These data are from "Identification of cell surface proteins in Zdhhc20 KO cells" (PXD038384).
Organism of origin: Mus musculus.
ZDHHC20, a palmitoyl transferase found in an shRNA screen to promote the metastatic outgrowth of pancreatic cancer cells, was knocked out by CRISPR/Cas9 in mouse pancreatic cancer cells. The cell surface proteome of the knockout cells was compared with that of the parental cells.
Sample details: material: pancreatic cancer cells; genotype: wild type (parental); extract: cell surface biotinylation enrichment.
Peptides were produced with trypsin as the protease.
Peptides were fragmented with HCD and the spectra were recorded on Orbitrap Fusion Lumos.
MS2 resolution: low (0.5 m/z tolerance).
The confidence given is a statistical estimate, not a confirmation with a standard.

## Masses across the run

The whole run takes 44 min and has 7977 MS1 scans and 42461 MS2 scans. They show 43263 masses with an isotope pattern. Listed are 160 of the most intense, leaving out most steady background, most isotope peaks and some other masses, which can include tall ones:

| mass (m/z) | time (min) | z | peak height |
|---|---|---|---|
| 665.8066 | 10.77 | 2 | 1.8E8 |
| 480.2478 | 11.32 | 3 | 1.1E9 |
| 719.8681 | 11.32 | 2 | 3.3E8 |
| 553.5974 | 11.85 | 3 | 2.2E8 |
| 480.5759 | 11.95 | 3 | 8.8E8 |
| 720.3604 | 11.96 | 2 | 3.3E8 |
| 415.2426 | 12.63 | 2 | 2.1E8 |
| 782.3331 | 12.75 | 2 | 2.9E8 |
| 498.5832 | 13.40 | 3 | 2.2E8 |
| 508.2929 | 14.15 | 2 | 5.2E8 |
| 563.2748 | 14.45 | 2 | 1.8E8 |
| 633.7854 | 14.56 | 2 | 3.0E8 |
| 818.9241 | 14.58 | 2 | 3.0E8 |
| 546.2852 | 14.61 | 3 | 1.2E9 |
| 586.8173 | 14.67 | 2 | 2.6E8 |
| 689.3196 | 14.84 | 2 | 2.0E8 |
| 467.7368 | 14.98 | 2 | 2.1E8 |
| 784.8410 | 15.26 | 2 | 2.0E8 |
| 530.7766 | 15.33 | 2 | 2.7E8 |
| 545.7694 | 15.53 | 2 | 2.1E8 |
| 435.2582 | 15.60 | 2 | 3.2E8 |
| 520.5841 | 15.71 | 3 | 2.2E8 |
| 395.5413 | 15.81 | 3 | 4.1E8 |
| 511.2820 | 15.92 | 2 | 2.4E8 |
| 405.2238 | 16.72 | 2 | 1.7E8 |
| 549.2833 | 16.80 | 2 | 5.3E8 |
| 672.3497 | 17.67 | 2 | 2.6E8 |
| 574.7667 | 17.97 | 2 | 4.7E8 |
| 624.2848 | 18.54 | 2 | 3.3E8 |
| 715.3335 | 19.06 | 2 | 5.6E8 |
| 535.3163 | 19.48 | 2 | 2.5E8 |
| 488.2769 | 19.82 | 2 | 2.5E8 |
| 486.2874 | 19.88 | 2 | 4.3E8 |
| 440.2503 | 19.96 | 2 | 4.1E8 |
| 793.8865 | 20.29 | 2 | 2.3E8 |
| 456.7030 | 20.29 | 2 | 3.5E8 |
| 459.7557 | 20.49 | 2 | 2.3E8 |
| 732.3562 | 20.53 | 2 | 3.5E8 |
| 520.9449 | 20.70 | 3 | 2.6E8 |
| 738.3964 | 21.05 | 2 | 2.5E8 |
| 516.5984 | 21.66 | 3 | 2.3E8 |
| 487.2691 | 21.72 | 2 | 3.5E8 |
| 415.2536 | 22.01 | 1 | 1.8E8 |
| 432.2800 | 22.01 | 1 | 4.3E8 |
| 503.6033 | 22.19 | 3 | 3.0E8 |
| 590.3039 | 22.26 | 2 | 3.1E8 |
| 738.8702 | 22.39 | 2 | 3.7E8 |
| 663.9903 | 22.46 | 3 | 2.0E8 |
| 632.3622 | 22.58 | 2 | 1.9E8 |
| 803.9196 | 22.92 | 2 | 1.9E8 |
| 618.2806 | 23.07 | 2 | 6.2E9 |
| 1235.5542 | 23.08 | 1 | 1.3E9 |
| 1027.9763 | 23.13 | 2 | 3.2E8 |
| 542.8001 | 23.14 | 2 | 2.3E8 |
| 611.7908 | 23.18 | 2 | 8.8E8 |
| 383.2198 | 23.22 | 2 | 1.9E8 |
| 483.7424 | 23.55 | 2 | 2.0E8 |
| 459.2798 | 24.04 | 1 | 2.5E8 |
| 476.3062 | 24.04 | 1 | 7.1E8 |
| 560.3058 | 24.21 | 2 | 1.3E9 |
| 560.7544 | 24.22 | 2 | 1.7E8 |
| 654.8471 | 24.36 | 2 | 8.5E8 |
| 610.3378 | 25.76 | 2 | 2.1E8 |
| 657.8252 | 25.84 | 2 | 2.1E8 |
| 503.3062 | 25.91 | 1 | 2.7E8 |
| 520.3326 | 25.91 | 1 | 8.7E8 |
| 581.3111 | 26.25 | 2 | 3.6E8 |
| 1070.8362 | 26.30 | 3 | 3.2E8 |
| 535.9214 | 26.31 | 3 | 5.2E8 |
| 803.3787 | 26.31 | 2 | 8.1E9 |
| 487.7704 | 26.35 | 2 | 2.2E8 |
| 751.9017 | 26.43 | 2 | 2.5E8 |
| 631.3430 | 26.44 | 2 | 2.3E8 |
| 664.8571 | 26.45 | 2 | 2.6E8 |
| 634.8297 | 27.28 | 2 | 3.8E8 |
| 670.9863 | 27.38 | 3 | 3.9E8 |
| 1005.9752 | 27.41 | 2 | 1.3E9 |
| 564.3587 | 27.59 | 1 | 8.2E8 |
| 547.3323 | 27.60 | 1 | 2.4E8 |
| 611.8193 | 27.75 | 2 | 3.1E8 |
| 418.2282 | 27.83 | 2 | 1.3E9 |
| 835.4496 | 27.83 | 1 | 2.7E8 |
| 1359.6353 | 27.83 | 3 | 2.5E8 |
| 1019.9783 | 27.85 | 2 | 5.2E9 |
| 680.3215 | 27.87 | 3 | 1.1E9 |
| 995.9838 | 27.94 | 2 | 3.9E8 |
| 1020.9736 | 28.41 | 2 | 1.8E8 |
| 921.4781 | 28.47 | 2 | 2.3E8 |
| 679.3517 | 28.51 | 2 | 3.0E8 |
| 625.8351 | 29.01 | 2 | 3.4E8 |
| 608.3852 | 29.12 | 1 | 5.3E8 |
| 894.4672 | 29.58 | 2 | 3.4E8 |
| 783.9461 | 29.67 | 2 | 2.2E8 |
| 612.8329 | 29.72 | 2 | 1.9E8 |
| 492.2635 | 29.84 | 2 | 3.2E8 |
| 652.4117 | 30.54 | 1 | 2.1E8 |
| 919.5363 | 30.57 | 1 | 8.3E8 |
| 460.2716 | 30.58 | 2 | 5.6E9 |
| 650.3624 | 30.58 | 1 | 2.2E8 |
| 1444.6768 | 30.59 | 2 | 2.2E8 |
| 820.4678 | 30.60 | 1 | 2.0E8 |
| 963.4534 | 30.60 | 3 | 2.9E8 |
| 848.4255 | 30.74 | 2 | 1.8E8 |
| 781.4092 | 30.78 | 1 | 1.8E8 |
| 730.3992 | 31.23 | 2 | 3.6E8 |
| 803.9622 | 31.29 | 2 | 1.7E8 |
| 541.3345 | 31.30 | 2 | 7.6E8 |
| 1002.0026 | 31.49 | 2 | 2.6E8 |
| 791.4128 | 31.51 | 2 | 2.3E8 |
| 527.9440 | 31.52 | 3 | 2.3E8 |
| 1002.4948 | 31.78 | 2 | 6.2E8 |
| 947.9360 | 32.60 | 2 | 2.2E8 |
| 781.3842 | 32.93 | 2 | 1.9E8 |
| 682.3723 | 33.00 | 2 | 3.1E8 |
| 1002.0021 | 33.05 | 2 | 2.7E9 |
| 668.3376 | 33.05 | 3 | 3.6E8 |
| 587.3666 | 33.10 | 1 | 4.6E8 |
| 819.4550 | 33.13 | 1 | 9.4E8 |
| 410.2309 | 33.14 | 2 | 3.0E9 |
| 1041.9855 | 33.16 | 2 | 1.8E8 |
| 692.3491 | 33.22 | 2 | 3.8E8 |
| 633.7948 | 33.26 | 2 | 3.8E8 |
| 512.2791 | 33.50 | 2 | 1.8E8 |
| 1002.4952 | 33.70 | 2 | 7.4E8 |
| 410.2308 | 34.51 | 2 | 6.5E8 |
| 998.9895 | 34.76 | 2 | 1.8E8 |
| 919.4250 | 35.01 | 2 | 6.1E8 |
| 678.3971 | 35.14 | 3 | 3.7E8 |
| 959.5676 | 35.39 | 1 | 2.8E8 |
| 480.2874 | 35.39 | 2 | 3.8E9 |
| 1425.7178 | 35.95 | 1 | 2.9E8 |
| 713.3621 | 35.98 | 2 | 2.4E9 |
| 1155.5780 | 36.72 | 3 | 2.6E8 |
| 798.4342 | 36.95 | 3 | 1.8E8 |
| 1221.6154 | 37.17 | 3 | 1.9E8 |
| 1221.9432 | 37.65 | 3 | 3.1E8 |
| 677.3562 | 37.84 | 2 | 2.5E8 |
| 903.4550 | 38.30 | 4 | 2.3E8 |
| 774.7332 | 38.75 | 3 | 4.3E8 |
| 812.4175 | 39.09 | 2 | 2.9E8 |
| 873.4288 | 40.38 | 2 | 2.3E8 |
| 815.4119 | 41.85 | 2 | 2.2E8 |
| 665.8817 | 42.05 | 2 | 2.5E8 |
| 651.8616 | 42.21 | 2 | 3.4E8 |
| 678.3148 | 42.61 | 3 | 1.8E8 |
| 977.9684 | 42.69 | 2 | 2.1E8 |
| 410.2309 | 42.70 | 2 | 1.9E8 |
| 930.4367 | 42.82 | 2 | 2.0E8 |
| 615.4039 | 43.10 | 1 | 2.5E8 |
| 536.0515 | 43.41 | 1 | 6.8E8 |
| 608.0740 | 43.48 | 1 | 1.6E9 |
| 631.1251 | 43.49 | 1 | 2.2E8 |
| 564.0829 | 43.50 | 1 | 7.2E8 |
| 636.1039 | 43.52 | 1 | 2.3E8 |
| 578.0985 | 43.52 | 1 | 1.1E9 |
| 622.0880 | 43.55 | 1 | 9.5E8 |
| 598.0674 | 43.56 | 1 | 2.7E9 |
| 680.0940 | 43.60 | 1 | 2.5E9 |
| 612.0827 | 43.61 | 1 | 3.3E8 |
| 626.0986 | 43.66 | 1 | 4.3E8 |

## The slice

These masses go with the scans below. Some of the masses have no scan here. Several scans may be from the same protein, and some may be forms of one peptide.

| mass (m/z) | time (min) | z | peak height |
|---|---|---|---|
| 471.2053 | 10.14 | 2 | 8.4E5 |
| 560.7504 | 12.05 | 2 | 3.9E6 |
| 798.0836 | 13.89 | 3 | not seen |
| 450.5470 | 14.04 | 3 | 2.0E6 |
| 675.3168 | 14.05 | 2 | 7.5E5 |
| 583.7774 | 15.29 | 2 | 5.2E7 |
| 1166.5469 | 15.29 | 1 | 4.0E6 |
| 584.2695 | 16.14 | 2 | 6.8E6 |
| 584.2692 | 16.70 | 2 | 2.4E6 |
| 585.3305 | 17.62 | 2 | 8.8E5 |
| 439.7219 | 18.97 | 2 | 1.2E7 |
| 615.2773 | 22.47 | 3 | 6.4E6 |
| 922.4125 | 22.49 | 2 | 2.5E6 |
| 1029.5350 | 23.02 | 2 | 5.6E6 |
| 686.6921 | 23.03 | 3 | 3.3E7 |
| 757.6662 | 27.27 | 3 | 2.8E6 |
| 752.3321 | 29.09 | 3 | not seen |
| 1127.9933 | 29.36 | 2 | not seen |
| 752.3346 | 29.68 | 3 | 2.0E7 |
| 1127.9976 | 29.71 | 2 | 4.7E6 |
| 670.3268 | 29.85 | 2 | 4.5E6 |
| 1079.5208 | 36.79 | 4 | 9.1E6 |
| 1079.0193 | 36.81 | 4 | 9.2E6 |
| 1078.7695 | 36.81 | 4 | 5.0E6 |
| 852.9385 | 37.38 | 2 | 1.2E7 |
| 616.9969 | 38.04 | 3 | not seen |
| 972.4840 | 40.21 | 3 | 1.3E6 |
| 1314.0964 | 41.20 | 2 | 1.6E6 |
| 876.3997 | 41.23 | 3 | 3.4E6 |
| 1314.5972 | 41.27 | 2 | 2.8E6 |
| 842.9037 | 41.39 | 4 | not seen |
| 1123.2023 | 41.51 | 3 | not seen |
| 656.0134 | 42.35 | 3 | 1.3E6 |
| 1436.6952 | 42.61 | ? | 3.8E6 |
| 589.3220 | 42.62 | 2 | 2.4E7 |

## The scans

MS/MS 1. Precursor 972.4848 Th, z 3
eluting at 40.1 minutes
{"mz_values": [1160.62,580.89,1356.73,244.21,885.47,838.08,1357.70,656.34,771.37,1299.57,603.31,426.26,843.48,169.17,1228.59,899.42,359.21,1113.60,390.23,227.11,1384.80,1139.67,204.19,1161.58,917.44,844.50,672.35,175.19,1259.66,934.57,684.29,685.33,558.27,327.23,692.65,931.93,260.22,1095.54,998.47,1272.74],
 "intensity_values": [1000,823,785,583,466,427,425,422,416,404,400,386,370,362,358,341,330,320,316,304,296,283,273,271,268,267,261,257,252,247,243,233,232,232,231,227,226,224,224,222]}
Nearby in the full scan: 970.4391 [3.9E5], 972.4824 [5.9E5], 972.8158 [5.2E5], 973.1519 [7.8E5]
Interpreted peaks: 1160.62 (y10), 580.89 (y10^2+), 1356.73 (y12), 244.21 (y2), 885.47 (b9), 1357.70 (y12 M+1), 656.34 (b7), 771.37 (b8 or y7), 1299.57 (b13), 426.26 (b5), 1228.59 (b12), 1113.60 (b11 or b21-H2O^2+), 227.11 (y2-NH3), 1161.58 (y10 M+1), 917.44 (y8-NH3), 672.35 (y6), 1259.66 (y11), 934.57 (y8), 558.27 (y5), 327.23 (b4), 1095.54 (b11-H2O), 998.47 (b10)
Proposed peptide: PTGAVTEDNIDDAFLPVPEYVNQSVPK
Estimated probability: 99%

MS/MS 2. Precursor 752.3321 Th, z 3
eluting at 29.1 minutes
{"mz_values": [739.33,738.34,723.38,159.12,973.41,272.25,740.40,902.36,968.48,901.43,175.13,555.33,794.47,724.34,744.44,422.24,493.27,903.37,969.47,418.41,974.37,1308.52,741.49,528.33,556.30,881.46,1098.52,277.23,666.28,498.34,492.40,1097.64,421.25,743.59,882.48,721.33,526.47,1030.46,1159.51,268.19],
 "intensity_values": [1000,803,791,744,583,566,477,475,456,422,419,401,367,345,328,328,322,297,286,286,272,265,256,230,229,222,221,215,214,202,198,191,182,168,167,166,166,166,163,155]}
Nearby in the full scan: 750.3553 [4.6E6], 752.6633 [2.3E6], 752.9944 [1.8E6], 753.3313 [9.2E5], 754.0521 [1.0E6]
Interpreted peaks: 738.34 (b7), 159.12 (immonium W), 272.25 (y2), 901.43 (y8), 175.13 (y1), 555.33 (y5), 422.24 (b4), 493.27 (a5), 418.41 (b8^2+), 498.34 (y4), 721.33 (b7-NH3), 526.47 (b10^2+), 1030.46 (y9), 268.19 (b3-NH3)
Proposed peptide: AVNHVCNPLCSSEGCWGPEPR
Estimated probability: 99%

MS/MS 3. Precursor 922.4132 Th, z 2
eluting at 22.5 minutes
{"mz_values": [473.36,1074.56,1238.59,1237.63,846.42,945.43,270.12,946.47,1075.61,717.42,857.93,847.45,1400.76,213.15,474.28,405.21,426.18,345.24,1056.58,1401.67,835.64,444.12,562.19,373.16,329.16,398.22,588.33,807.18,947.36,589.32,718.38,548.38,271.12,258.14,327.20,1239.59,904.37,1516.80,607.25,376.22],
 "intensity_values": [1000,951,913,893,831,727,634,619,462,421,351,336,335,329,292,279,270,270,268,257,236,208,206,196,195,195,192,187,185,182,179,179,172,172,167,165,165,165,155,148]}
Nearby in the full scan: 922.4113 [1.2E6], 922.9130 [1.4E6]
Interpreted peaks: 473.36 (y4), 1074.56 (y9), 1237.63 (y10), 846.42 (y7), 945.43 (y8), 1075.61 (y9 M+1), 717.42 (y6), 847.45 (y7 M+1), 1400.76 (y11), 474.28 (y4 M+1), 426.18 (b5-H2O), 1056.58 (y9-H2O), 1401.67 (y11 M+1), 835.64 (y14^2+), 444.12 (b5), 329.16 (b4), 398.22 (y3-H2O), 588.33 (y5), 807.18 (y13^2+), 718.38 (y6 M+1), 607.25 (b6)
Proposed peptide: ACGPDYYEVEEDGIRK
Estimated probability: 99%

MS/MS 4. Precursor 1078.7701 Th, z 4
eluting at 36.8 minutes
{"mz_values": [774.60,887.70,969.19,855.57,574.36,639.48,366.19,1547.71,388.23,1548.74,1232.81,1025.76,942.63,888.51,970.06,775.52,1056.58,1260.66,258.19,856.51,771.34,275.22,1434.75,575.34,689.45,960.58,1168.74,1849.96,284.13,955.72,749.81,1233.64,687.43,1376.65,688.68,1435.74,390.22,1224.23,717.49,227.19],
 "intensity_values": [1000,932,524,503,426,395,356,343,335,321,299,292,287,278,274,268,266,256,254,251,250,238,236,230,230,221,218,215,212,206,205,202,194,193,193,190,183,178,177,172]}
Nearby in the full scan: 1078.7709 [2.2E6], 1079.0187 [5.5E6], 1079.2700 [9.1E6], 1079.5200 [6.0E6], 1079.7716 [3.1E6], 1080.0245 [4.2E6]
Interpreted peaks: 774.60 (b14^2+ or y14^2+), 887.70 (b16^2+), 969.19 (b17^2+), 855.57 (y7), 574.36 (y4), 639.48 (b11^2+), 366.19 (b3), 1547.71 (b14), 388.23 (y3), 1548.74 (b14 M+1), 1232.81 (b22^2+), 1025.76 (b18^2+), 942.63 (y8), 1056.58 (y9), 1260.66 (y11), 258.19 (y2-NH3), 856.51 (y7 M+1), 771.34 (b6), 275.22 (y2), 1434.75 (y13), 1168.74 (b21^2+), 687.43 (y5), 1376.65 (b12), 1435.74 (y13 M+1), 717.49 (b13^2+)
Proposed peptide: DLHYQNPHSNAVGNPEYLNTAQPTCLSSGFNSPALWIQK
Estimated probability: 99%

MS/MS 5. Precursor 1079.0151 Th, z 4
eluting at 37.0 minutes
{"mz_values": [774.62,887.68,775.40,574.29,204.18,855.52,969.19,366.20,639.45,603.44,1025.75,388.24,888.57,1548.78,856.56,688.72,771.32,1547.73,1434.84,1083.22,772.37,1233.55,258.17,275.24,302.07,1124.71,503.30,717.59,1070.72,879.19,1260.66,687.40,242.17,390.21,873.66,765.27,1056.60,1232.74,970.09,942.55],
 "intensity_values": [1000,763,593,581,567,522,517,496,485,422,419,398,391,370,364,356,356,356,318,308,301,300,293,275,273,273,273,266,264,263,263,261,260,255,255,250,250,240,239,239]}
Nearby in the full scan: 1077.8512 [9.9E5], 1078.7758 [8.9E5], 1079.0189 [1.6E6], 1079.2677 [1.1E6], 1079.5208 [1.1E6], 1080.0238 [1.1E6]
Compared with scan 4, this peptide measures about 0.98 Da heavier. The peaks in common include scan 4's y3, y4, y5, y7, y8, y9, y11 and y13.
Interpreted peaks: 774.62 (y14^2+ or b14^2+), 574.29 (y4), 855.52 (y7), 366.20 (b3), 639.45 (b11^2+), 388.24 (y3), 1548.78 (b14), 856.56 (y7 M+1), 688.72 (b12^2+), 771.32 (b6), 1547.73 (y14), 1434.84 (y13), 1083.22 (b19^2+), 1233.55 (b22^2+), 258.17 (y2-NH3), 275.24 (y2), 1124.71 (b20-H2O^2+ or b31^3+), 503.30 (b8^2+), 717.59 (b13^2+), 1260.66 (y11), 687.40 (y5), 1056.60 (y9), 942.55 (y8)
Proposed peptide: DLHYQNPHSNAVGN(+0.98)PEYLNTAQPTCLSSGFNSPALWIQK
Estimated probability: 55%
Not ruled out: DLHYQNPHSNAVGNPEYLN(+0.98)TAQPTCLSSGFNSPALWIQK [15%]; DLHYQNPHSNAVGNPEYLNTAQ(+0.98)PTCLSSGFNSPALWIQK [5%]; DLHYQNPHSN(+0.98)AVGNPEYLNTAQPTCLSSGFNSPALWIQK [5%]

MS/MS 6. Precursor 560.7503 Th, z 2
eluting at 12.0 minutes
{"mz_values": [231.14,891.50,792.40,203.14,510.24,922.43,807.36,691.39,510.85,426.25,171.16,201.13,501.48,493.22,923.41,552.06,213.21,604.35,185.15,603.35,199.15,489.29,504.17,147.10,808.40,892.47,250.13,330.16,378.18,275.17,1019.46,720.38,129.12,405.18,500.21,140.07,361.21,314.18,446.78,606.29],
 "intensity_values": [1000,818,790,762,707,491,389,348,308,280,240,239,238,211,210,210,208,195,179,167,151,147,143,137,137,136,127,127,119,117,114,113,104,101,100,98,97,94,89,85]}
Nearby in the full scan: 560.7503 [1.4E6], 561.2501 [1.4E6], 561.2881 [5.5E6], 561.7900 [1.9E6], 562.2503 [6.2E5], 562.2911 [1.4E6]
Interpreted peaks: 510.24 (y9^2+), 922.43 (y8), 807.36 (y7), 171.16 (a2), 493.22 (y4), 923.41 (y8 M+1), 552.06 (prec-H2O^2+), 199.15 (b2), 147.10 (y1), 808.40 (y7 M+1), 250.13 (y2), 378.18 (y3), 1019.46 (y9), 720.38 (y6), 129.12 (y1-H2O), 314.18 (b3), 606.29 (y5)
Proposed peptide: TPDSNLDQCK
Estimated probability: 99%

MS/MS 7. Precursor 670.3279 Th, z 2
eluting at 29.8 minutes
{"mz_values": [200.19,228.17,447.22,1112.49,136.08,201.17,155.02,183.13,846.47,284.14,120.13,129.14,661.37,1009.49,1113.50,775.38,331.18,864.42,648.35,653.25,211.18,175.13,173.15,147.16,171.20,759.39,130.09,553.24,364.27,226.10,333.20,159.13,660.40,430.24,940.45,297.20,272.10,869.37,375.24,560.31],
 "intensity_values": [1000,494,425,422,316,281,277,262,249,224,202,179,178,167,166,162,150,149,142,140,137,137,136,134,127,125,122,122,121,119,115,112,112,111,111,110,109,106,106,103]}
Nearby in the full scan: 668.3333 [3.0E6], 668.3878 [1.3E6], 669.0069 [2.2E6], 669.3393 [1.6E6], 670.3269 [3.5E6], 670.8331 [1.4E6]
Interpreted peaks: 200.19 (a2), 228.17 (b2), 447.22 (y3), 1112.49 (y9), 136.08 (immonium Y), 846.47 (y7), 129.14 (y1-H2O), 1009.49 (y8), 1113.50 (y9 M+1), 775.38 (y6), 331.18 (b3), 211.18 (b2-NH3), 147.16 (y1), 333.20 (y2), 159.13 (immonium W), 430.24 (y3-NH3), 560.31 (y4)
Proposed peptide: NLCYANTINWK
Estimated probability: 99%

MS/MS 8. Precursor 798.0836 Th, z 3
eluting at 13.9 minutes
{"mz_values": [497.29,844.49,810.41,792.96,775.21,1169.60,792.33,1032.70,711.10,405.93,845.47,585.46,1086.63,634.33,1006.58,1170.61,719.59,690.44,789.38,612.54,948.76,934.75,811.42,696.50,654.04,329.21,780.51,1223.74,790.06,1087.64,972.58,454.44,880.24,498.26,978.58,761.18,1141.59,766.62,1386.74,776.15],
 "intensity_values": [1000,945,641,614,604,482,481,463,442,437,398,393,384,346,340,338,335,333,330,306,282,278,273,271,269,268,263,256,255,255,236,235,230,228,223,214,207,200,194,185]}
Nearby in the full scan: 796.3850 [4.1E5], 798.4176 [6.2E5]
Interpreted peaks: 497.29 (y5), 844.49 (y8), 810.41 (b8), 775.21 (b14^2+), 1169.60 (b11), 1032.70 (b19^2+), 711.10 (b13^2+), 405.93 (b8^2+), 845.47 (y8 M+1), 585.46 (b11^2+), 1086.63 (y10), 634.33 (y6), 1006.58 (b10), 1170.61 (b11 M+1), 690.44 (y19^3+), 612.54 (y11^2+), 948.76 (b17^2+), 811.42 (b8 M+1), 696.50 (b7), 654.04 (b12^2+), 329.21 (y3), 1223.74 (y11), 1087.64 (y10 M+1), 972.58 (y9), 454.44 (b9^2+), 880.24 (b16^2+), 498.26 (y5 M+1), 978.58 (a10), 1141.59 (a11), 1386.74 (y12)
Proposed peptide: RPAGSVQNPVYHNQPLHPAPGR
Estimated probability: 99%

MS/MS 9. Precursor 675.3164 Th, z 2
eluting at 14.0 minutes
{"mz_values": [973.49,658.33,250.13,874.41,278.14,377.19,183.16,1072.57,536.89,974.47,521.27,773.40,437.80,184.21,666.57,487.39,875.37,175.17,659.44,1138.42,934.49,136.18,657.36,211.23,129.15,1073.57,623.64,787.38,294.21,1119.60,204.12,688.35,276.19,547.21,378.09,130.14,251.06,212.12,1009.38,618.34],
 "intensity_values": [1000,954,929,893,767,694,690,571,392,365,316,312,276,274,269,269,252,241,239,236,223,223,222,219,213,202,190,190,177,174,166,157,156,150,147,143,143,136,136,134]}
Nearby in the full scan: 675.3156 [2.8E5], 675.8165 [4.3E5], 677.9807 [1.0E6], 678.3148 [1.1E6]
Interpreted peaks: 973.49 (y9), 658.33 (y6), 250.13 (a2), 874.41 (y8), 278.14 (b2), 377.19 (y3 or b3), 1072.57 (y10), 536.89 (y10^2+), 974.47 (y9 M+1), 521.27 (y5), 773.40 (y7), 437.80 (y8^2+), 666.57 (prec-H2O^2+), 487.39 (y9^2+ or b9^2+), 875.37 (y8 M+1), 175.17 (y1), 659.44 (y6 M+1), 136.18 (immonium Y), 1073.57 (y10 M+1), 618.34 (y11^2+)
Proposed peptide: NYVVTDHGSCVR
Estimated probability: 99%

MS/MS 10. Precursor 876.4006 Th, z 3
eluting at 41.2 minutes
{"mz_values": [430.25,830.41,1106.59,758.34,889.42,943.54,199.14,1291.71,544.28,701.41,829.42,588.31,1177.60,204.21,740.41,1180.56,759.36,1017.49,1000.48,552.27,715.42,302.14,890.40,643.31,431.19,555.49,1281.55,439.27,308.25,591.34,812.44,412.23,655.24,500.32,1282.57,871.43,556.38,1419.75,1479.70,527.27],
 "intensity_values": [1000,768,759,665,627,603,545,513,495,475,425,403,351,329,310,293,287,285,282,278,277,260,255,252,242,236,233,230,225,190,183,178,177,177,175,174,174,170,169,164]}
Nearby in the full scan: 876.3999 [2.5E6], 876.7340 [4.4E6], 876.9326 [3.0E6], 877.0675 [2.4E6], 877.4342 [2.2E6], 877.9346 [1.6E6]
Interpreted peaks: 430.25 (y4), 758.34 (y7 or b7), 889.42 (y8), 199.14 (b2-H2O), 544.28 (y5), 204.21 (y2), 740.41 (y13^2+), 1180.56 (y10), 1017.49 (y9), 1000.48 (y9-NH3), 715.42 (b13-H2O^2+), 302.14 (b3-H2O), 890.40 (y8 M+1), 643.31 (y6), 431.19 (y4 M+1), 1281.55 (y11), 412.23 (y4-H2O), 1282.57 (y11 M+1), 871.43 (b8), 1479.70 (y13), 527.27 (y5-NH3)
Proposed peptide: DTCPPLMLYNPTTYQMDVNPEGK
Estimated probability: 99%

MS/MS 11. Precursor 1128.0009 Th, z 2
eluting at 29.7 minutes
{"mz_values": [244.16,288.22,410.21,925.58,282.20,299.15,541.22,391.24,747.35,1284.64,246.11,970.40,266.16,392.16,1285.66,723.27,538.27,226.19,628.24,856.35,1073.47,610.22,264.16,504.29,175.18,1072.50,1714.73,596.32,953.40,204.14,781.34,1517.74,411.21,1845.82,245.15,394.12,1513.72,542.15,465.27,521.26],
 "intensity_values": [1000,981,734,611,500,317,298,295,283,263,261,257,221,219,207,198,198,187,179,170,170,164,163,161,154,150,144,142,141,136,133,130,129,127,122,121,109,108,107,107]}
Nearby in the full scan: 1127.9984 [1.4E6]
Interpreted peaks: 244.16 (y2), 410.21 (b4), 282.20 (b3), 541.22 (b5), 391.24 (y3), 1284.64 (y10), 970.40 (b9), 1285.66 (y10 M+1), 723.27 (b7-H2O), 538.27 (y4), 226.19 (y2-H2O), 628.24 (b6), 856.35 (b8), 610.22 (b6-H2O), 264.16 (b3-H2O), 1072.50 (y8), 953.40 (b9-NH3), 781.34 (y6), 411.21 (b4 M+1), 1845.82 (b16-H2O), 1513.72 (y12), 542.15 (b5 M+1), 521.26 (y4-NH3)
Proposed peptide: GSHQMSLDNPDYQQDFFPK picked at isotope +1
Estimated probability: 99%

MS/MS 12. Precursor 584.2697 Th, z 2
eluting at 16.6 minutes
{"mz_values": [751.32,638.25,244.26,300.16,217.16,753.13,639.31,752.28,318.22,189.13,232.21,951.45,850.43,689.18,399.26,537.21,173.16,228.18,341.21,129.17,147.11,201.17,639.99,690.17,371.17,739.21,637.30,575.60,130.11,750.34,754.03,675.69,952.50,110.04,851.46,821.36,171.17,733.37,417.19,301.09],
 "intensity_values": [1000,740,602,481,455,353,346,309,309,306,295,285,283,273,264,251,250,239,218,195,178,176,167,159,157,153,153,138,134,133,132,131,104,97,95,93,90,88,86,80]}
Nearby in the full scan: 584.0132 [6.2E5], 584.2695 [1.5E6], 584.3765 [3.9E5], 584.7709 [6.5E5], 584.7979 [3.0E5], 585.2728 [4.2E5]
Interpreted peaks: 751.32 (y7), 638.25 (y6), 300.16 (b3-H2O), 217.16 (b2), 639.31 (y6 M+1), 752.28 (y7 M+1), 318.22 (b3), 189.13 (a2), 232.21 (y2), 951.45 (y9), 850.43 (y8), 399.26 (b4-H2O), 537.21 (y5), 575.60 (prec-H2O^2+), 952.50 (y9 M+1), 851.46 (y8 M+1), 821.36 (b8), 733.37 (y7-H2O), 417.19 (b4)
Proposed peptide: SETVLTCSN(+0.98)GR
Estimated probability: 95%

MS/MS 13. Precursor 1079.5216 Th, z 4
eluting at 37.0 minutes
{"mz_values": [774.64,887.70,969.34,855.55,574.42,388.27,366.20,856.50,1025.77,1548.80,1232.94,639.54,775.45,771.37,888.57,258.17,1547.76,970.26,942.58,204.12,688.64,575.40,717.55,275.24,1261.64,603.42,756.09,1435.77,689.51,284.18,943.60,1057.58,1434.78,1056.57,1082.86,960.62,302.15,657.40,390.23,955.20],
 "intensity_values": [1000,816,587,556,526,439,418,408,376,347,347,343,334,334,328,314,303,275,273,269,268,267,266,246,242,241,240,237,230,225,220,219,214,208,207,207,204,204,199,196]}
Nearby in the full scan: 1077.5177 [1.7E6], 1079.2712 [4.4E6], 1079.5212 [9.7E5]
Interpreted peaks: 774.64 (y14^2+ or b14^2+), 887.70 (b16^2+), 969.34 (b17^2+), 855.55 (y7), 574.42 (y4), 388.27 (y3), 366.20 (b3), 1025.77 (b18^2+), 1232.94 (b22^2+), 639.54 (b11^2+), 771.37 (b6), 258.17 (y2-NH3), 1547.76 (b14 or y14), 942.58 (y8), 575.40 (y4 M+1), 717.55 (b13^2+), 275.24 (y2), 756.09 (b20^3+), 1435.77 (y13 M+1), 1434.78 (y13), 1056.57 (y9), 1082.86 (b19^2+), 657.40 (b5)
Proposed peptide: DLHYQNPHSNAVGNPEYLNTAQPTCLSSGFNSPALWIQK picked at isotope +3
Estimated probability: 35%
Not ruled out: DLHYQNPHSNAVGN(+0.98)PEYLNTAQPTCLSSGFNSPALWIQK picked at isotope +2 [25%]; DLHYQNPHSN(+0.98)AVGNPEYLNTAQPTCLSSGFNSPALWIQK picked at isotope +2 [20%]; DLHYQNPHSNAVGNPEYLNTAQPTCLSSGFN(+0.98)SPALWIQK picked at isotope +2 [10%]

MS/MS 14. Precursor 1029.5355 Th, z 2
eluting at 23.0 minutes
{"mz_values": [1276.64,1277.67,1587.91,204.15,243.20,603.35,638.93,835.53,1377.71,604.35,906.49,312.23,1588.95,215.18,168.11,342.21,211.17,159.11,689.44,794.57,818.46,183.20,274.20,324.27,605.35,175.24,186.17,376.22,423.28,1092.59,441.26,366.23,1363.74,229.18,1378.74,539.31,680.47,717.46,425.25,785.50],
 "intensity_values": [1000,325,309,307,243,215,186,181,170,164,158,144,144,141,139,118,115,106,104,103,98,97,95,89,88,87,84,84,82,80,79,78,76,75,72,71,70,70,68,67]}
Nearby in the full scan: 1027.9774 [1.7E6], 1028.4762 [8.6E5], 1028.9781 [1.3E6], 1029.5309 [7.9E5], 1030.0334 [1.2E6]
Interpreted peaks: 1276.64 (y12), 1277.67 (y12 M+1), 1587.91 (y15), 243.20 (b2), 638.93 (y12^2+), 835.53 (y7), 1377.71 (y13), 906.49 (y8), 1588.95 (y15 M+1), 215.18 (a2), 342.21 (b3), 689.44 (y13^2+), 794.57 (y15^2+), 818.46 (y7-NH3), 324.27 (b3-H2O), 175.24 (y1), 1092.59 (y10), 1378.74 (y13 M+1), 680.47 (y13-H2O^2+), 425.25 (y3), 785.50 (y15-H2O^2+)
Proposed peptide: ELVEPLTPSGEAPNQAHLR
Estimated probability: 99%

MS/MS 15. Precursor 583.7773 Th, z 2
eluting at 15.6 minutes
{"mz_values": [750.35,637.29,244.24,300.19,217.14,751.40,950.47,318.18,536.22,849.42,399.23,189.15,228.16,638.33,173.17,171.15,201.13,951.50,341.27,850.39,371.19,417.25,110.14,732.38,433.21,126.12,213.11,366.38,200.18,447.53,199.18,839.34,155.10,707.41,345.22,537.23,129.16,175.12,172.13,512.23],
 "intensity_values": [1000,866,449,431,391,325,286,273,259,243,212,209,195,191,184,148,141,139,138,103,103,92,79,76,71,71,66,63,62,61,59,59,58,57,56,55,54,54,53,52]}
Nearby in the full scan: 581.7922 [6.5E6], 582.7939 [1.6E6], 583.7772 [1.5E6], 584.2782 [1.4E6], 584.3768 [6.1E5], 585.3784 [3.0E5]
Compared with scan 12, the neutral mass is about 0.98 Da lighter. Shared peaks include scan 12's b2, b3 and b4.
Interpreted peaks: 750.35 (y7), 637.29 (y6), 300.19 (b3-H2O), 217.14 (b2), 751.40 (y7 M+1), 950.47 (y9), 318.18 (b3), 536.22 (y5), 849.42 (y8), 399.23 (b4-H2O), 189.15 (a2), 638.33 (y6 M+1), 951.50 (y9 M+1), 850.39 (y8 M+1), 417.25 (b4), 732.38 (y7-H2O), 433.21 (y4), 199.18 (b2-H2O), 537.23 (y5 M+1), 175.12 (y1), 512.23 (b5-H2O)
Proposed peptide: SETVLTCSNGR
Estimated probability: 99%

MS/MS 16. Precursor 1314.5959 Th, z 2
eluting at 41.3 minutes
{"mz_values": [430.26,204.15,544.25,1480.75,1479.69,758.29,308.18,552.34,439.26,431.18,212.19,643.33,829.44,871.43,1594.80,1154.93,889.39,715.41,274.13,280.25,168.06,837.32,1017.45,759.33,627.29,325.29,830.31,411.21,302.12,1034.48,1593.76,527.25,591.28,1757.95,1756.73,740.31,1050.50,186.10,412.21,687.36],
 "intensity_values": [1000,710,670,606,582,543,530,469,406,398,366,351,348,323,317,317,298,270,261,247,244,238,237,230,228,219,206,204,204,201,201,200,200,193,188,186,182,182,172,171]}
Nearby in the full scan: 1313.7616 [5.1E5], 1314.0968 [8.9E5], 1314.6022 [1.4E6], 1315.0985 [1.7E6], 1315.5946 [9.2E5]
Interpreted peaks: 430.26 (y4), 204.15 (y2), 544.25 (y5), 1480.75 (y13 M+1), 1479.69 (y13), 758.29 (b7 or y7), 431.18 (y4 M+1), 643.33 (y6), 871.43 (b8), 1154.93 (y20^2+), 889.39 (y8), 1017.45 (y9), 627.29 (b6), 302.12 (b3-H2O), 1034.48 (b9), 1593.76 (y14), 527.25 (y5-NH3), 1756.73 (y15), 740.31 (b7-H2O or y7-H2O), 186.10 (y2-H2O)
Proposed peptide: DTCPPLMLYNPTTYQMDVNPEGK picked at isotope +1
Estimated probability: 98%

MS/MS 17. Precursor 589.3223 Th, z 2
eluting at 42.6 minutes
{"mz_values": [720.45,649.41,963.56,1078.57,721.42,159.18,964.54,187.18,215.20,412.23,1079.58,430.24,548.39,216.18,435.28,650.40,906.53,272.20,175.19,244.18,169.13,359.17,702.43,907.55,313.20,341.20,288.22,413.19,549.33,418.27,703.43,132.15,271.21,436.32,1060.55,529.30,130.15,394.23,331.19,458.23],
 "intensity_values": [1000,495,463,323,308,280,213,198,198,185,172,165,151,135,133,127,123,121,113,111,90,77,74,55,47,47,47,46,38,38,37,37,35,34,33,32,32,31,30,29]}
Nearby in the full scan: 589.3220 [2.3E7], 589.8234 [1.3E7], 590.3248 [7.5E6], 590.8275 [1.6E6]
Interpreted peaks: 720.45 (y6), 649.41 (y5), 963.56 (y8), 1078.57 (y9), 721.42 (y6 M+1), 159.18 (immonium W), 964.54 (y8 M+1), 187.18 (a2), 215.20 (b2), 1079.58 (y9 M+1), 430.24 (a4), 548.39 (y4), 435.28 (y3), 650.40 (y5 M+1), 906.53 (y7), 272.20 (b3), 175.19 (y1), 244.18 (a3), 702.43 (y6-H2O), 907.55 (y7 M+1), 288.22 (y2), 549.33 (y4 M+1), 418.27 (y3-NH3), 271.21 (y2-NH3), 436.32 (y3 M+1), 1060.55 (y9-H2O), 529.30 (b5), 458.23 (b4)
Proposed peptide: VDGWATLFLR
Estimated probability: 99%

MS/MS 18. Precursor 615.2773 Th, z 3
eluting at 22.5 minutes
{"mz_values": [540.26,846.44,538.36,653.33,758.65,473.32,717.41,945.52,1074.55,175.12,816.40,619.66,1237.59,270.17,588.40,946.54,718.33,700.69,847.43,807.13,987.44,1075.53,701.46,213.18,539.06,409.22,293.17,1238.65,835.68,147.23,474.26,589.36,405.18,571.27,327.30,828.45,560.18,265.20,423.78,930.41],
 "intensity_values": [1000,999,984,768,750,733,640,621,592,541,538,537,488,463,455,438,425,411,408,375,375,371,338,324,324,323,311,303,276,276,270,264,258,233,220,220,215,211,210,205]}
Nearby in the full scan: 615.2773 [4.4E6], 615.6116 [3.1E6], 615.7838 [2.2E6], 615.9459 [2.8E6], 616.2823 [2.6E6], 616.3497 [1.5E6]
Same neutral mass as scan 3, at another charge and at about the same time. The peaks in common include that scan's y5, y6, y7, y8, y9, y10, y13^2+ and y14^2+.
Interpreted peaks: 846.44 (y7), 758.65 (y12^2+), 473.32 (y4), 717.41 (y6), 945.52 (y8), 1074.55 (y9), 175.12 (b2), 619.66 (y10^2+ or b11-H2O^2+), 1237.59 (y10), 588.40 (y5), 946.54 (y8 M+1), 700.69 (y11^2+), 847.43 (y7 M+1), 807.13 (y13^2+), 1075.53 (y9 M+1), 1238.65 (y10 M+1), 835.68 (y14^2+), 147.23 (y1), 474.26 (y4 M+1), 571.27 (y5-NH3), 828.45 (y7-H2O), 423.78 (y7^2+)
Proposed peptide: ACGPDYYEVEEDGIRK
Estimated probability: 99%

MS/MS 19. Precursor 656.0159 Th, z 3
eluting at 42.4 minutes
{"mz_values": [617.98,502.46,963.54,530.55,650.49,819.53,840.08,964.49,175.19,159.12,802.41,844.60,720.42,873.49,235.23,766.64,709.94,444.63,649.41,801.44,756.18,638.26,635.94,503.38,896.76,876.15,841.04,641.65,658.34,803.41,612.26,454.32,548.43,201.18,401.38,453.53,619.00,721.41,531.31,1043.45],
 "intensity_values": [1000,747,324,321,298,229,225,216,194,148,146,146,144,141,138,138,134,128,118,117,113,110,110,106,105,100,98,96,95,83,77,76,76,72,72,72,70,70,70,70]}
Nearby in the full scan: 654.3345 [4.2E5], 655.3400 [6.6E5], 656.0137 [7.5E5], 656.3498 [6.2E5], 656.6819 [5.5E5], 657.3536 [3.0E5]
Relative to scan 17, this peptide measures about 788.40 Da heavier. The peaks in common include that scan's y1, y4, y5, y6 and y8.
Interpreted peaks: 617.98 (y15^3+), 502.46 (b8^2+), 963.54 (y8), 530.55 (y13^3+ or b9^2+), 840.08 (b14^2+), 964.49 (y8 M+1), 175.19 (y1), 159.12 (immonium W), 720.42 (y6), 235.23 (a2), 766.64 (b13^2+), 709.94 (b12^2+), 649.41 (y5), 896.76 (b15^2+), 658.34 (y11-H2O^2+), 548.43 (y4), 721.41 (y6 M+1), 1043.45 (b9-NH3)
Proposed peptide: DFDRVRVDGWATLFLR
Estimated probability: 99%

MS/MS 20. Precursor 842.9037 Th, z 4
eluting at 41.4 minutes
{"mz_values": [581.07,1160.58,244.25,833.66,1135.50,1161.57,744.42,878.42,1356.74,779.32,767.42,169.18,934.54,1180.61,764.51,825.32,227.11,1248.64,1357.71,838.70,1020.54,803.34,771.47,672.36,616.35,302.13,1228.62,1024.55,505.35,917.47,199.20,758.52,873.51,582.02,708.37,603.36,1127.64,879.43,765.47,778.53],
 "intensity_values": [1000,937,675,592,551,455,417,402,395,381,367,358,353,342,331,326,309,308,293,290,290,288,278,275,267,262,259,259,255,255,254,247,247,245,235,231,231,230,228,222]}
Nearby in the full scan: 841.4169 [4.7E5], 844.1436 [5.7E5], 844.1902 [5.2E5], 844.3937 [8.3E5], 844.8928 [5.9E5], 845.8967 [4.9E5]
Interpreted peaks: 581.07 (y10^2+), 1160.58 (y10), 244.25 (y2), 1161.57 (y10 M+1), 878.42 (b9), 1356.74 (y12), 779.32 (b8), 934.54 (y8), 227.11 (b4^2+ or y2-NH3), 1357.71 (y12 M+1), 771.47 (y7), 672.36 (y6), 917.47 (y8-NH3), 708.37 (b7), 879.43 (b9 M+1)
Proposed peptide: YSSDPTGAVTEDNIDDAFLPVPEYVNQSVPK picked at isotope +1
Estimated probability: 90%

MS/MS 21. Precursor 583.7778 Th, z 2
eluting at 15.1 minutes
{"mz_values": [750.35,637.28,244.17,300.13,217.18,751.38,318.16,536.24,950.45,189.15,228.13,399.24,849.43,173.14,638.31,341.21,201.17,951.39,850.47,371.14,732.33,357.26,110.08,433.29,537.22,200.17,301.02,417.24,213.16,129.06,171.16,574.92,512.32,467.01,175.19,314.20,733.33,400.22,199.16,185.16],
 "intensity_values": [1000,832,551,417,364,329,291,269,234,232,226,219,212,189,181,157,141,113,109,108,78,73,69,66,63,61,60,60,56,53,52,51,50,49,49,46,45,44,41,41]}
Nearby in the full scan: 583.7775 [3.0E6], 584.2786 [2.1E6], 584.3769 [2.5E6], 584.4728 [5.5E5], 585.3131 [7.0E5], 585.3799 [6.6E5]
Same precursor as scan 15 and at about the same time. Recurring here: scan 15's b4, y1, y4, y5, y6, y7, y8 and y9.
Interpreted peaks: 750.35 (y7), 637.28 (y6), 300.13 (b3-H2O), 217.18 (b2), 751.38 (y7 M+1), 318.16 (b3), 536.24 (y5), 950.45 (y9), 189.15 (a2), 399.24 (b4-H2O), 849.43 (y8), 638.31 (y6 M+1), 951.39 (y9 M+1), 850.47 (y8 M+1), 732.33 (y7-H2O), 433.29 (y4), 537.22 (y5 M+1), 417.24 (b4), 574.92 (prec-H2O^2+), 512.32 (b5-H2O), 175.19 (y1), 199.16 (b2-H2O)
Proposed peptide: SETVLTCSNGR
Estimated probability: 99%

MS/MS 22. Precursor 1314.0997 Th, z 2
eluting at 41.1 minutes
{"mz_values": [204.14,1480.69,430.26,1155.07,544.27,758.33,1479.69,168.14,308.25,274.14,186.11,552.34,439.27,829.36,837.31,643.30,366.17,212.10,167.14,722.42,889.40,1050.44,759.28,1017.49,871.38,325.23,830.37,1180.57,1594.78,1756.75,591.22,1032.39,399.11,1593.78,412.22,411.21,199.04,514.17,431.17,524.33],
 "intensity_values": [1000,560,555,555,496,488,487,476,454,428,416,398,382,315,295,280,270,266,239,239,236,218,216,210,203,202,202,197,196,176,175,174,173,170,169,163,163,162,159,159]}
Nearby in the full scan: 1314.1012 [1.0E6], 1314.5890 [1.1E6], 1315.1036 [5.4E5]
The same neutral mass as scan 10, at another charge and at about the same time. Recurring here: scan 10's y2, y4, y5, y6, y8, y9, y10 and y13.
Interpreted peaks: 204.14 (y2), 1480.69 (y13 M+1), 430.26 (y4), 544.27 (y5), 758.33 (y7 or b7), 1479.69 (y13), 186.11 (y2-H2O), 643.30 (y6), 889.40 (y8), 1017.49 (y9), 871.38 (b8), 1180.57 (y10), 1594.78 (y14 M+1), 1756.75 (y15), 399.11 (b4-H2O), 1593.78 (y14), 412.22 (y4-H2O), 199.04 (b2-H2O), 514.17 (b5), 431.17 (y4 M+1)
Proposed peptide: DTCPPLMLYNPTTYQMDVNPEGK
Estimated probability: 99%

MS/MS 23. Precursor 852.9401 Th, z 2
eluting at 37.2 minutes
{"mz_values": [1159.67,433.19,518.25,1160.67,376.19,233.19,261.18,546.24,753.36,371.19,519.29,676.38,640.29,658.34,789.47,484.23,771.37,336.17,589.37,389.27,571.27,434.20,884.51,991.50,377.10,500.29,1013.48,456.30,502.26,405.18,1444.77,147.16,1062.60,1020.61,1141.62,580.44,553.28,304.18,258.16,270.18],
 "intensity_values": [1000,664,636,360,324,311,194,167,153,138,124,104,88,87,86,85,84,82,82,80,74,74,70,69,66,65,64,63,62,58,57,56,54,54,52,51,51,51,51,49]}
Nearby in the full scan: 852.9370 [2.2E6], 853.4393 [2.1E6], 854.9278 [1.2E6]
Interpreted peaks: 1159.67 (y11), 433.19 (b4), 518.25 (a5), 1160.67 (y11 M+1), 376.19 (b3), 233.19 (a2), 261.18 (b2), 546.24 (b5), 371.19 (y3-H2O), 676.38 (y6), 658.34 (y6-H2O), 789.47 (y7), 484.23 (y4-H2O), 589.37 (y5), 389.27 (y3), 434.20 (b4 M+1), 991.50 (y9), 377.10 (b3 M+1), 502.26 (y4), 405.18 (a4), 1444.77 (y14), 147.16 (y1), 1062.60 (y10), 1141.62 (y11-H2O), 580.44 (y11^2+), 258.16 (y2-H2O)
Proposed peptide: PYDGIPASDISSILEK
Estimated probability: 99%

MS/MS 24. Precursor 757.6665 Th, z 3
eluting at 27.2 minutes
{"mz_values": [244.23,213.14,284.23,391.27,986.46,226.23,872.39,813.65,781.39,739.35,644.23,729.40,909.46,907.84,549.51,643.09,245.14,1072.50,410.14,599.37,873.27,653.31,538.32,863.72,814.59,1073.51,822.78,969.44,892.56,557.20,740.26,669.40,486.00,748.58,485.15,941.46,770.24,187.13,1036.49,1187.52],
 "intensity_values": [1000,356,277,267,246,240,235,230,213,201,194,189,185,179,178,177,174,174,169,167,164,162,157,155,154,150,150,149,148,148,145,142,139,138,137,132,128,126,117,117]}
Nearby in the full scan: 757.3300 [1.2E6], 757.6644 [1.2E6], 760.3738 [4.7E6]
Interpreted peaks: 244.23 (y2), 391.27 (y3), 986.46 (b9), 226.23 (y2-H2O), 872.39 (b8), 781.39 (y6), 739.35 (b7-H2O), 644.23 (b6), 909.46 (y7), 643.09 (y10^2+), 1072.50 (y8), 410.14 (b4), 873.27 (b8 M+1), 653.31 (y5), 538.32 (y4), 1073.51 (y8 M+1), 557.20 (b5), 1187.52 (y9)
Proposed peptide: GSHQM(+15.99)SLDNPDYQQDFFPK picked at isotope +1
Estimated probability: 98%

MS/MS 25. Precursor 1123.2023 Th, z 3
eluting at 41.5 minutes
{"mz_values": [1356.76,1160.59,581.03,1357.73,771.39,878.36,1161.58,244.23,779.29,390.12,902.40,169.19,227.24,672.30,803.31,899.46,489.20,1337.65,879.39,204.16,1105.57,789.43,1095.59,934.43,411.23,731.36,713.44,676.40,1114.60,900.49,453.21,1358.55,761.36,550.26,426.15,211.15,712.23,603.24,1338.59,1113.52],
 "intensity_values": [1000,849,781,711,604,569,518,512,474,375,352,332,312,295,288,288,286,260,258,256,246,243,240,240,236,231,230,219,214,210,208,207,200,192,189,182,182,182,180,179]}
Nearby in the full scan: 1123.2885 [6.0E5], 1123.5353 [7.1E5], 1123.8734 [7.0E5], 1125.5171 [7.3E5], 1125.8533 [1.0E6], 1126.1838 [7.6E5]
Compared with scan 1, the neutral mass is about 452.15 Da heavier. Recurring here: that scan's y2, y6, y8, y10, y10^2+ and y12. Shifted by that mass: that scan's b4 to 779.29 (b8 here), b5 to 878.36 (b9 here), b9 to 1337.65 (b13 here).
Interpreted peaks: 1356.76 (y12), 1160.59 (y10), 581.03 (y10^2+), 1357.73 (y12 M+1), 771.39 (y7), 878.36 (b9), 1161.58 (y10 M+1), 244.23 (y2), 779.29 (b8), 390.12 (b8^2+), 902.40 (y16^2+), 227.24 (b4^2+), 672.30 (y6), 1337.65 (b13), 879.39 (b9 M+1), 1095.59 (b21-H2O^2+), 934.43 (y8), 453.21 (b4), 761.36 (b8-H2O), 550.26 (b5), 1338.59 (b13 M+1)
Proposed peptide: YSSDPTGAVTEDNIDDAFLPVPEYVNQSVPK
Estimated probability: 90%

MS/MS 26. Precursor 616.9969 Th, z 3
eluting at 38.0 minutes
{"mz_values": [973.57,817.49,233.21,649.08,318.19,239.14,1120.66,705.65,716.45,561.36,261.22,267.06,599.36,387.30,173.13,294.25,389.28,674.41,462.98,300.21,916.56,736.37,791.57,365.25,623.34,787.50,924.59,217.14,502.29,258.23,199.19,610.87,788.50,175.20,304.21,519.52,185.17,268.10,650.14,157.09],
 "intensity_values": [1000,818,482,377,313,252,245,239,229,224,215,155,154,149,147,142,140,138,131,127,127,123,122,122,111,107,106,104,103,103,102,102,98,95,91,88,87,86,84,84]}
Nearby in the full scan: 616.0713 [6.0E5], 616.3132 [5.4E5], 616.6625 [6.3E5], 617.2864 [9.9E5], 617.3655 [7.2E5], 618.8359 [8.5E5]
Interpreted peaks: 649.08 (y12^2+), 239.14 (a2), 705.65 (y13^2+), 561.36 (y5), 267.06 (b2), 294.25 (y2), 674.41 (y6), 462.98 (y8^2+ or b9^2+), 791.57 (y15^2+), 365.25 (y3), 787.50 (y7), 924.59 (y8), 610.87 (prec-H2O^3+), 519.52 (y9^2+)
Proposed peptide: YCTAISGDLHILPVAFK picked at isotope +1
Estimated probability: 99%

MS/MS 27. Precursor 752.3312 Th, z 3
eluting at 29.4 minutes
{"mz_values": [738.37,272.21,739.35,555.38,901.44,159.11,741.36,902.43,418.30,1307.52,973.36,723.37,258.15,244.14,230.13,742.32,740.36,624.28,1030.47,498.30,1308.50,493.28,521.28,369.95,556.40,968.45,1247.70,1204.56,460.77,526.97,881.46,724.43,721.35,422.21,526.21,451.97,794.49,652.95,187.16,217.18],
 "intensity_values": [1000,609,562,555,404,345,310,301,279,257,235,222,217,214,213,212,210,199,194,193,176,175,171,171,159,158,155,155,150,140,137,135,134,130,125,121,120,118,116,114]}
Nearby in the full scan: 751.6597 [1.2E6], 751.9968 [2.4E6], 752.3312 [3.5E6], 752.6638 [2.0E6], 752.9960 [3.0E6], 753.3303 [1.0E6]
Same precursor as scan 2 and at about the same time. The peaks in common include that scan's b7, b8^2+, b10^2+, y2, y4, y5, y8 and y9.
Interpreted peaks: 738.37 (b7), 272.21 (y2), 739.35 (b7 M+1), 555.38 (y5), 901.44 (y8), 159.11 (immonium W), 741.36 (y6), 418.30 (b8^2+), 1307.52 (y12), 723.37 (y6-H2O), 624.28 (b6), 1030.47 (y9), 498.30 (y4), 1308.50 (y12 M+1), 493.28 (a5), 521.28 (b5), 369.95 (b7^2+), 556.40 (y5 M+1), 1204.56 (y11), 724.43 (y6-H2O M+1), 721.35 (b7-NH3), 422.21 (b4), 526.21 (b10^2+)
Proposed peptide: AVNHVCNPLCSSEGCWGPEPR
Estimated probability: 99%

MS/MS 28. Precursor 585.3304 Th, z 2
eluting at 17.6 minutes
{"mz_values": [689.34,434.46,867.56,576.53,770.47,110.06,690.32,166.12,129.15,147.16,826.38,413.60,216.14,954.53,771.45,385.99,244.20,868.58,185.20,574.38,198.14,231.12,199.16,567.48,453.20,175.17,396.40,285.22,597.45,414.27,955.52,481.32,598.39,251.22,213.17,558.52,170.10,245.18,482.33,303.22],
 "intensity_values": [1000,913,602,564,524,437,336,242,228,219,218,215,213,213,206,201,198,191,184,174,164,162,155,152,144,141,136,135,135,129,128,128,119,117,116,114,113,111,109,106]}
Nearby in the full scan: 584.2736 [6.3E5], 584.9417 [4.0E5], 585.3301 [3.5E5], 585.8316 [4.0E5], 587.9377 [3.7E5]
Interpreted peaks: 434.46 (y9^2+), 867.56 (y9), 576.53 (prec-H2O^2+), 770.47 (y8), 129.15 (y1-H2O), 147.16 (y1), 216.14 (b2), 954.53 (y10), 771.45 (y8 M+1), 385.99 (y8^2+), 868.58 (y9 M+1), 574.38 (y6), 198.14 (b2-H2O), 285.22 (b3-H2O), 955.52 (y10 M+1), 303.22 (b3)
Proposed peptide: QSSPPVTLAAAK
Estimated probability: 90%

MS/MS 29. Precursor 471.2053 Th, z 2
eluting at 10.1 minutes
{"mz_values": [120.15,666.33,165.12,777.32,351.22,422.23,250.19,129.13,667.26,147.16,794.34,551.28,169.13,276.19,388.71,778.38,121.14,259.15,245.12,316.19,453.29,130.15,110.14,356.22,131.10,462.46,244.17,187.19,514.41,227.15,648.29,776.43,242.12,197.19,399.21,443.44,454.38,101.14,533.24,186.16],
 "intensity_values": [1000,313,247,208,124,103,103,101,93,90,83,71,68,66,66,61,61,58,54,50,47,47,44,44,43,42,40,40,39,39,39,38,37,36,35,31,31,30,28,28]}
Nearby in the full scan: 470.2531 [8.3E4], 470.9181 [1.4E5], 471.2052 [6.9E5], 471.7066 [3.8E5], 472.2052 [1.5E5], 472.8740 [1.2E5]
Interpreted peaks: 666.33 (y6), 777.32 (b7-H2O or y7-NH3), 351.22 (y3), 422.23 (y4), 250.19 (y2), 129.13 (y1-H2O), 667.26 (y6 M+1), 147.16 (y1), 794.34 (y7), 551.28 (y5), 276.19 (b2), 259.15 (b2-NH3), 648.29 (y6-H2O), 776.43 (y7-H2O), 533.24 (y5-H2O)
Proposed peptide: FQDEATCK
Estimated probability: 99%

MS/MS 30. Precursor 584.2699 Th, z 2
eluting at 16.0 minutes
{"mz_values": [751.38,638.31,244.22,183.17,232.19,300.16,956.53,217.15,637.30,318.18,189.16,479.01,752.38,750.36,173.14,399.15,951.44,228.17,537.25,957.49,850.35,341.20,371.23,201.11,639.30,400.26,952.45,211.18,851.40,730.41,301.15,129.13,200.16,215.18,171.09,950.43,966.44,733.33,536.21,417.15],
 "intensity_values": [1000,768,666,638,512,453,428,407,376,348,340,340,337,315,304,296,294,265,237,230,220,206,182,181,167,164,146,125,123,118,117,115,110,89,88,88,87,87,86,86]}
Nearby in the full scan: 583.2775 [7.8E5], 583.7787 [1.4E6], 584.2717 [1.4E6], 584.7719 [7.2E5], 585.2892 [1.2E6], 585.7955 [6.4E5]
The same precursor as scan 12. Recurring here: scan 12's b3, b4, y2, y5, y6, y7, y8 and y9.
Interpreted peaks: 751.38 (y7), 638.31 (y6), 232.19 (y2), 300.16 (b3-H2O), 217.15 (b2), 318.18 (b3), 189.16 (a2), 752.38 (y7 M+1), 399.15 (b4-H2O), 951.44 (y9), 537.25 (y5), 850.35 (y8), 639.30 (y6 M+1), 952.45 (y9 M+1), 851.40 (y8 M+1), 215.18 (y2-NH3), 733.33 (y7-H2O), 417.15 (b4)
Proposed peptide: SETVLTCSN(+0.98)GR
Estimated probability: 98%

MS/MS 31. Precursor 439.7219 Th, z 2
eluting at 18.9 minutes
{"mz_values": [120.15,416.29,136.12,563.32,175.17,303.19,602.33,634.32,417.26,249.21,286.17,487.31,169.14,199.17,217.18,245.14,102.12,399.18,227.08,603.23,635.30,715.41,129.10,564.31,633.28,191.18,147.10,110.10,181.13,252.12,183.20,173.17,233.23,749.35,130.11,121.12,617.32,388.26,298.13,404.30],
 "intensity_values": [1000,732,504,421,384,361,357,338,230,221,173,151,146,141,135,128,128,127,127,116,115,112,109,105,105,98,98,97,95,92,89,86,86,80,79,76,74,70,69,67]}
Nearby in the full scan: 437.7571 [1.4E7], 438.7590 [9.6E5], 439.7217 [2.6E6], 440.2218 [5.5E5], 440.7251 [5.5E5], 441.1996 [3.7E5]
Interpreted peaks: 120.15 (immonium F), 416.29 (y3), 563.32 (y4), 175.17 (y1), 303.19 (y2), 634.32 (y5), 417.26 (y3 M+1), 286.17 (y2-NH3), 217.18 (a2), 245.14 (b2), 102.12 (a1), 399.18 (y3-NH3), 227.08 (b2-H2O), 635.30 (y5 M+1), 564.31 (y4 M+1), 749.35 (y6), 617.32 (y5-NH3), 298.13 (b3-H2O)
Proposed peptide: EDAFLQR
Estimated probability: 99%

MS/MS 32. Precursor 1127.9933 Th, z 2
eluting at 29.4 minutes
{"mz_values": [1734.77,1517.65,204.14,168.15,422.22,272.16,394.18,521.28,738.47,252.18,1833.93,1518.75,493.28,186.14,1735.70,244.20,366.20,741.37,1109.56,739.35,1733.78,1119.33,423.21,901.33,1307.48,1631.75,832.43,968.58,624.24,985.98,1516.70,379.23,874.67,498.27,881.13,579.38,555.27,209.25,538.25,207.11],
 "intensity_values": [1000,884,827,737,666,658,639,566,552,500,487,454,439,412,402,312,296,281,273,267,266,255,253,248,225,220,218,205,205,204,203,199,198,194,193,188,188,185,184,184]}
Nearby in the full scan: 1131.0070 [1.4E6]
Same neutral mass as scan 27, at another charge and at about the same time. Shared peaks include that scan's b6, b7, y2, y4, y5, y6, y8 and y12.
Interpreted peaks: 1734.77 (y16), 1517.65 (y14), 422.22 (b4), 272.16 (y2), 394.18 (a4), 521.28 (b5), 738.47 (b7), 1833.93 (y17), 1518.75 (y14 M+1), 493.28 (a5), 1735.70 (y16 M+1), 741.37 (y6), 739.35 (b7 M+1), 1119.33 (prec-H2O^2+), 423.21 (b4 M+1), 901.33 (y8), 1307.48 (y12), 1631.75 (y15), 624.24 (b6), 985.98 (y18^2+), 498.27 (y4), 555.27 (y5), 538.25 (y5-NH3)
Proposed peptide: AVNHVCNPLCSSEGCWGPEPR
Estimated probability: 99%

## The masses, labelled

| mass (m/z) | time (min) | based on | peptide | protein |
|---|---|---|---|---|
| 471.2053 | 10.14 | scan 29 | FQDEATCK | Egfr |
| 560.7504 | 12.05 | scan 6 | TPDSNLDQCK | Slc7a1 |
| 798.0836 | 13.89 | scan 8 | RPAGSVQNPVYHNQPLHPAPGR | Egfr |
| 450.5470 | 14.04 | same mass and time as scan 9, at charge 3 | NYVVTDHGSCVR | Egfr |
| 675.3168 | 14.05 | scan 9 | NYVVTDHGSCVR | Egfr |
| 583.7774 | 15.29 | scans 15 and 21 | SETVLTCSNGR | Itga3 |
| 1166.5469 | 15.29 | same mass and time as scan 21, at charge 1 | SETVLTCSNGR | Itga3 |
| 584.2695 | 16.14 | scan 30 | SETVLTCSN(+0.98)GR | Itga3 |
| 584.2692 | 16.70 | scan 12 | SETVLTCSN(+0.98)GR | Itga3 |
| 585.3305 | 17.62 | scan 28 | QSSPPVTLAAAK | Itga3 |
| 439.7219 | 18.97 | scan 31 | EDAFLQR | Egfr |
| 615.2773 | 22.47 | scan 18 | ACGPDYYEVEEDGIRK | Egfr |
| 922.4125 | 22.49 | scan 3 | ACGPDYYEVEEDGIRK | Egfr |
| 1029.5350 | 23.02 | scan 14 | ELVEPLTPSGEAPNQAHLR | Egfr |
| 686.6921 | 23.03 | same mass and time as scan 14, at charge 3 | ELVEPLTPSGEAPNQAHLR | Egfr |
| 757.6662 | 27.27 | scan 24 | GSHQM(+15.99)SLDNPDYQQDFFPK picked at isotope +1 | Egfr |
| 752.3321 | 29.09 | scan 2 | AVNHVCNPLCSSEGCWGPEPR | Egfr |
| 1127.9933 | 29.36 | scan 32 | AVNHVCNPLCSSEGCWGPEPR | Egfr |
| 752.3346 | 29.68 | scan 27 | AVNHVCNPLCSSEGCWGPEPR | Egfr |
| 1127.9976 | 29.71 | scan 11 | GSHQMSLDNPDYQQDFFPK picked at isotope +1 | Egfr |
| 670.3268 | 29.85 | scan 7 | NLCYANTINWK | Egfr |
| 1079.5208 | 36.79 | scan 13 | DLHYQNPHSNAVGNPEYLNTAQPTCLSSGFNSPALWIQK picked at isotope +3 (uncertain) | Egfr |
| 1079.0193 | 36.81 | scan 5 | DLHYQNPHSNAVGN(+0.98)PEYLNTAQPTCLSSGFNSPALWIQK (site uncertain) | Egfr |
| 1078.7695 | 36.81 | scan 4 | DLHYQNPHSNAVGNPEYLNTAQPTCLSSGFNSPALWIQK | Egfr |
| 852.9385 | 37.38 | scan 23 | PYDGIPASDISSILEK | Egfr |
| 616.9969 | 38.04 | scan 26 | YCTAISGDLHILPVAFK picked at isotope +1 | Egfr |
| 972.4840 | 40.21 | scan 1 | PTGAVTEDNIDDAFLPVPEYVNQSVPK | Egfr |
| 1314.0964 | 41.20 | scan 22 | DTCPPLMLYNPTTYQMDVNPEGK | Egfr |
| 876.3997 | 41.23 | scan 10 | DTCPPLMLYNPTTYQMDVNPEGK | Egfr |
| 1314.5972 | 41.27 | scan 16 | DTCPPLMLYNPTTYQMDVNPEGK picked at isotope +1 | Egfr |
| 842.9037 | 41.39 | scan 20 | YSSDPTGAVTEDNIDDAFLPVPEYVNQSVPK picked at isotope +1 | Egfr |
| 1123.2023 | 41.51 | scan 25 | YSSDPTGAVTEDNIDDAFLPVPEYVNQSVPK | Egfr |
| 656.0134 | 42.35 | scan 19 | DFDRVRVDGWATLFLR | Itga3 |
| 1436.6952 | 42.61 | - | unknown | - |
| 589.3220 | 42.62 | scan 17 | VDGWATLFLR | Itga3 |

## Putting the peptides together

- Scans 1, 2, 3, 4, 5, 7, 8, 9, 10, 11, 13, 14, 16, 18, 20, 22, 23, 24, 25, 26, 27, 29, 31 and 32: 15 peptides of Epidermal growth factor receptor (Egfr, Q01279). These scans cover residues 254-284, 298-325, 361-377, 468-478, 501-521, 689-707, 916-931 and 1062-1179 of its 1210 residues.
- Scans 12, 15, 17, 19, 21, 28 and 30: 4 peptides of Integrin alpha-3 (Itga3, Q62470). These scans cover residues 885-896, 900-910 and 946-961 of its 1053 residues.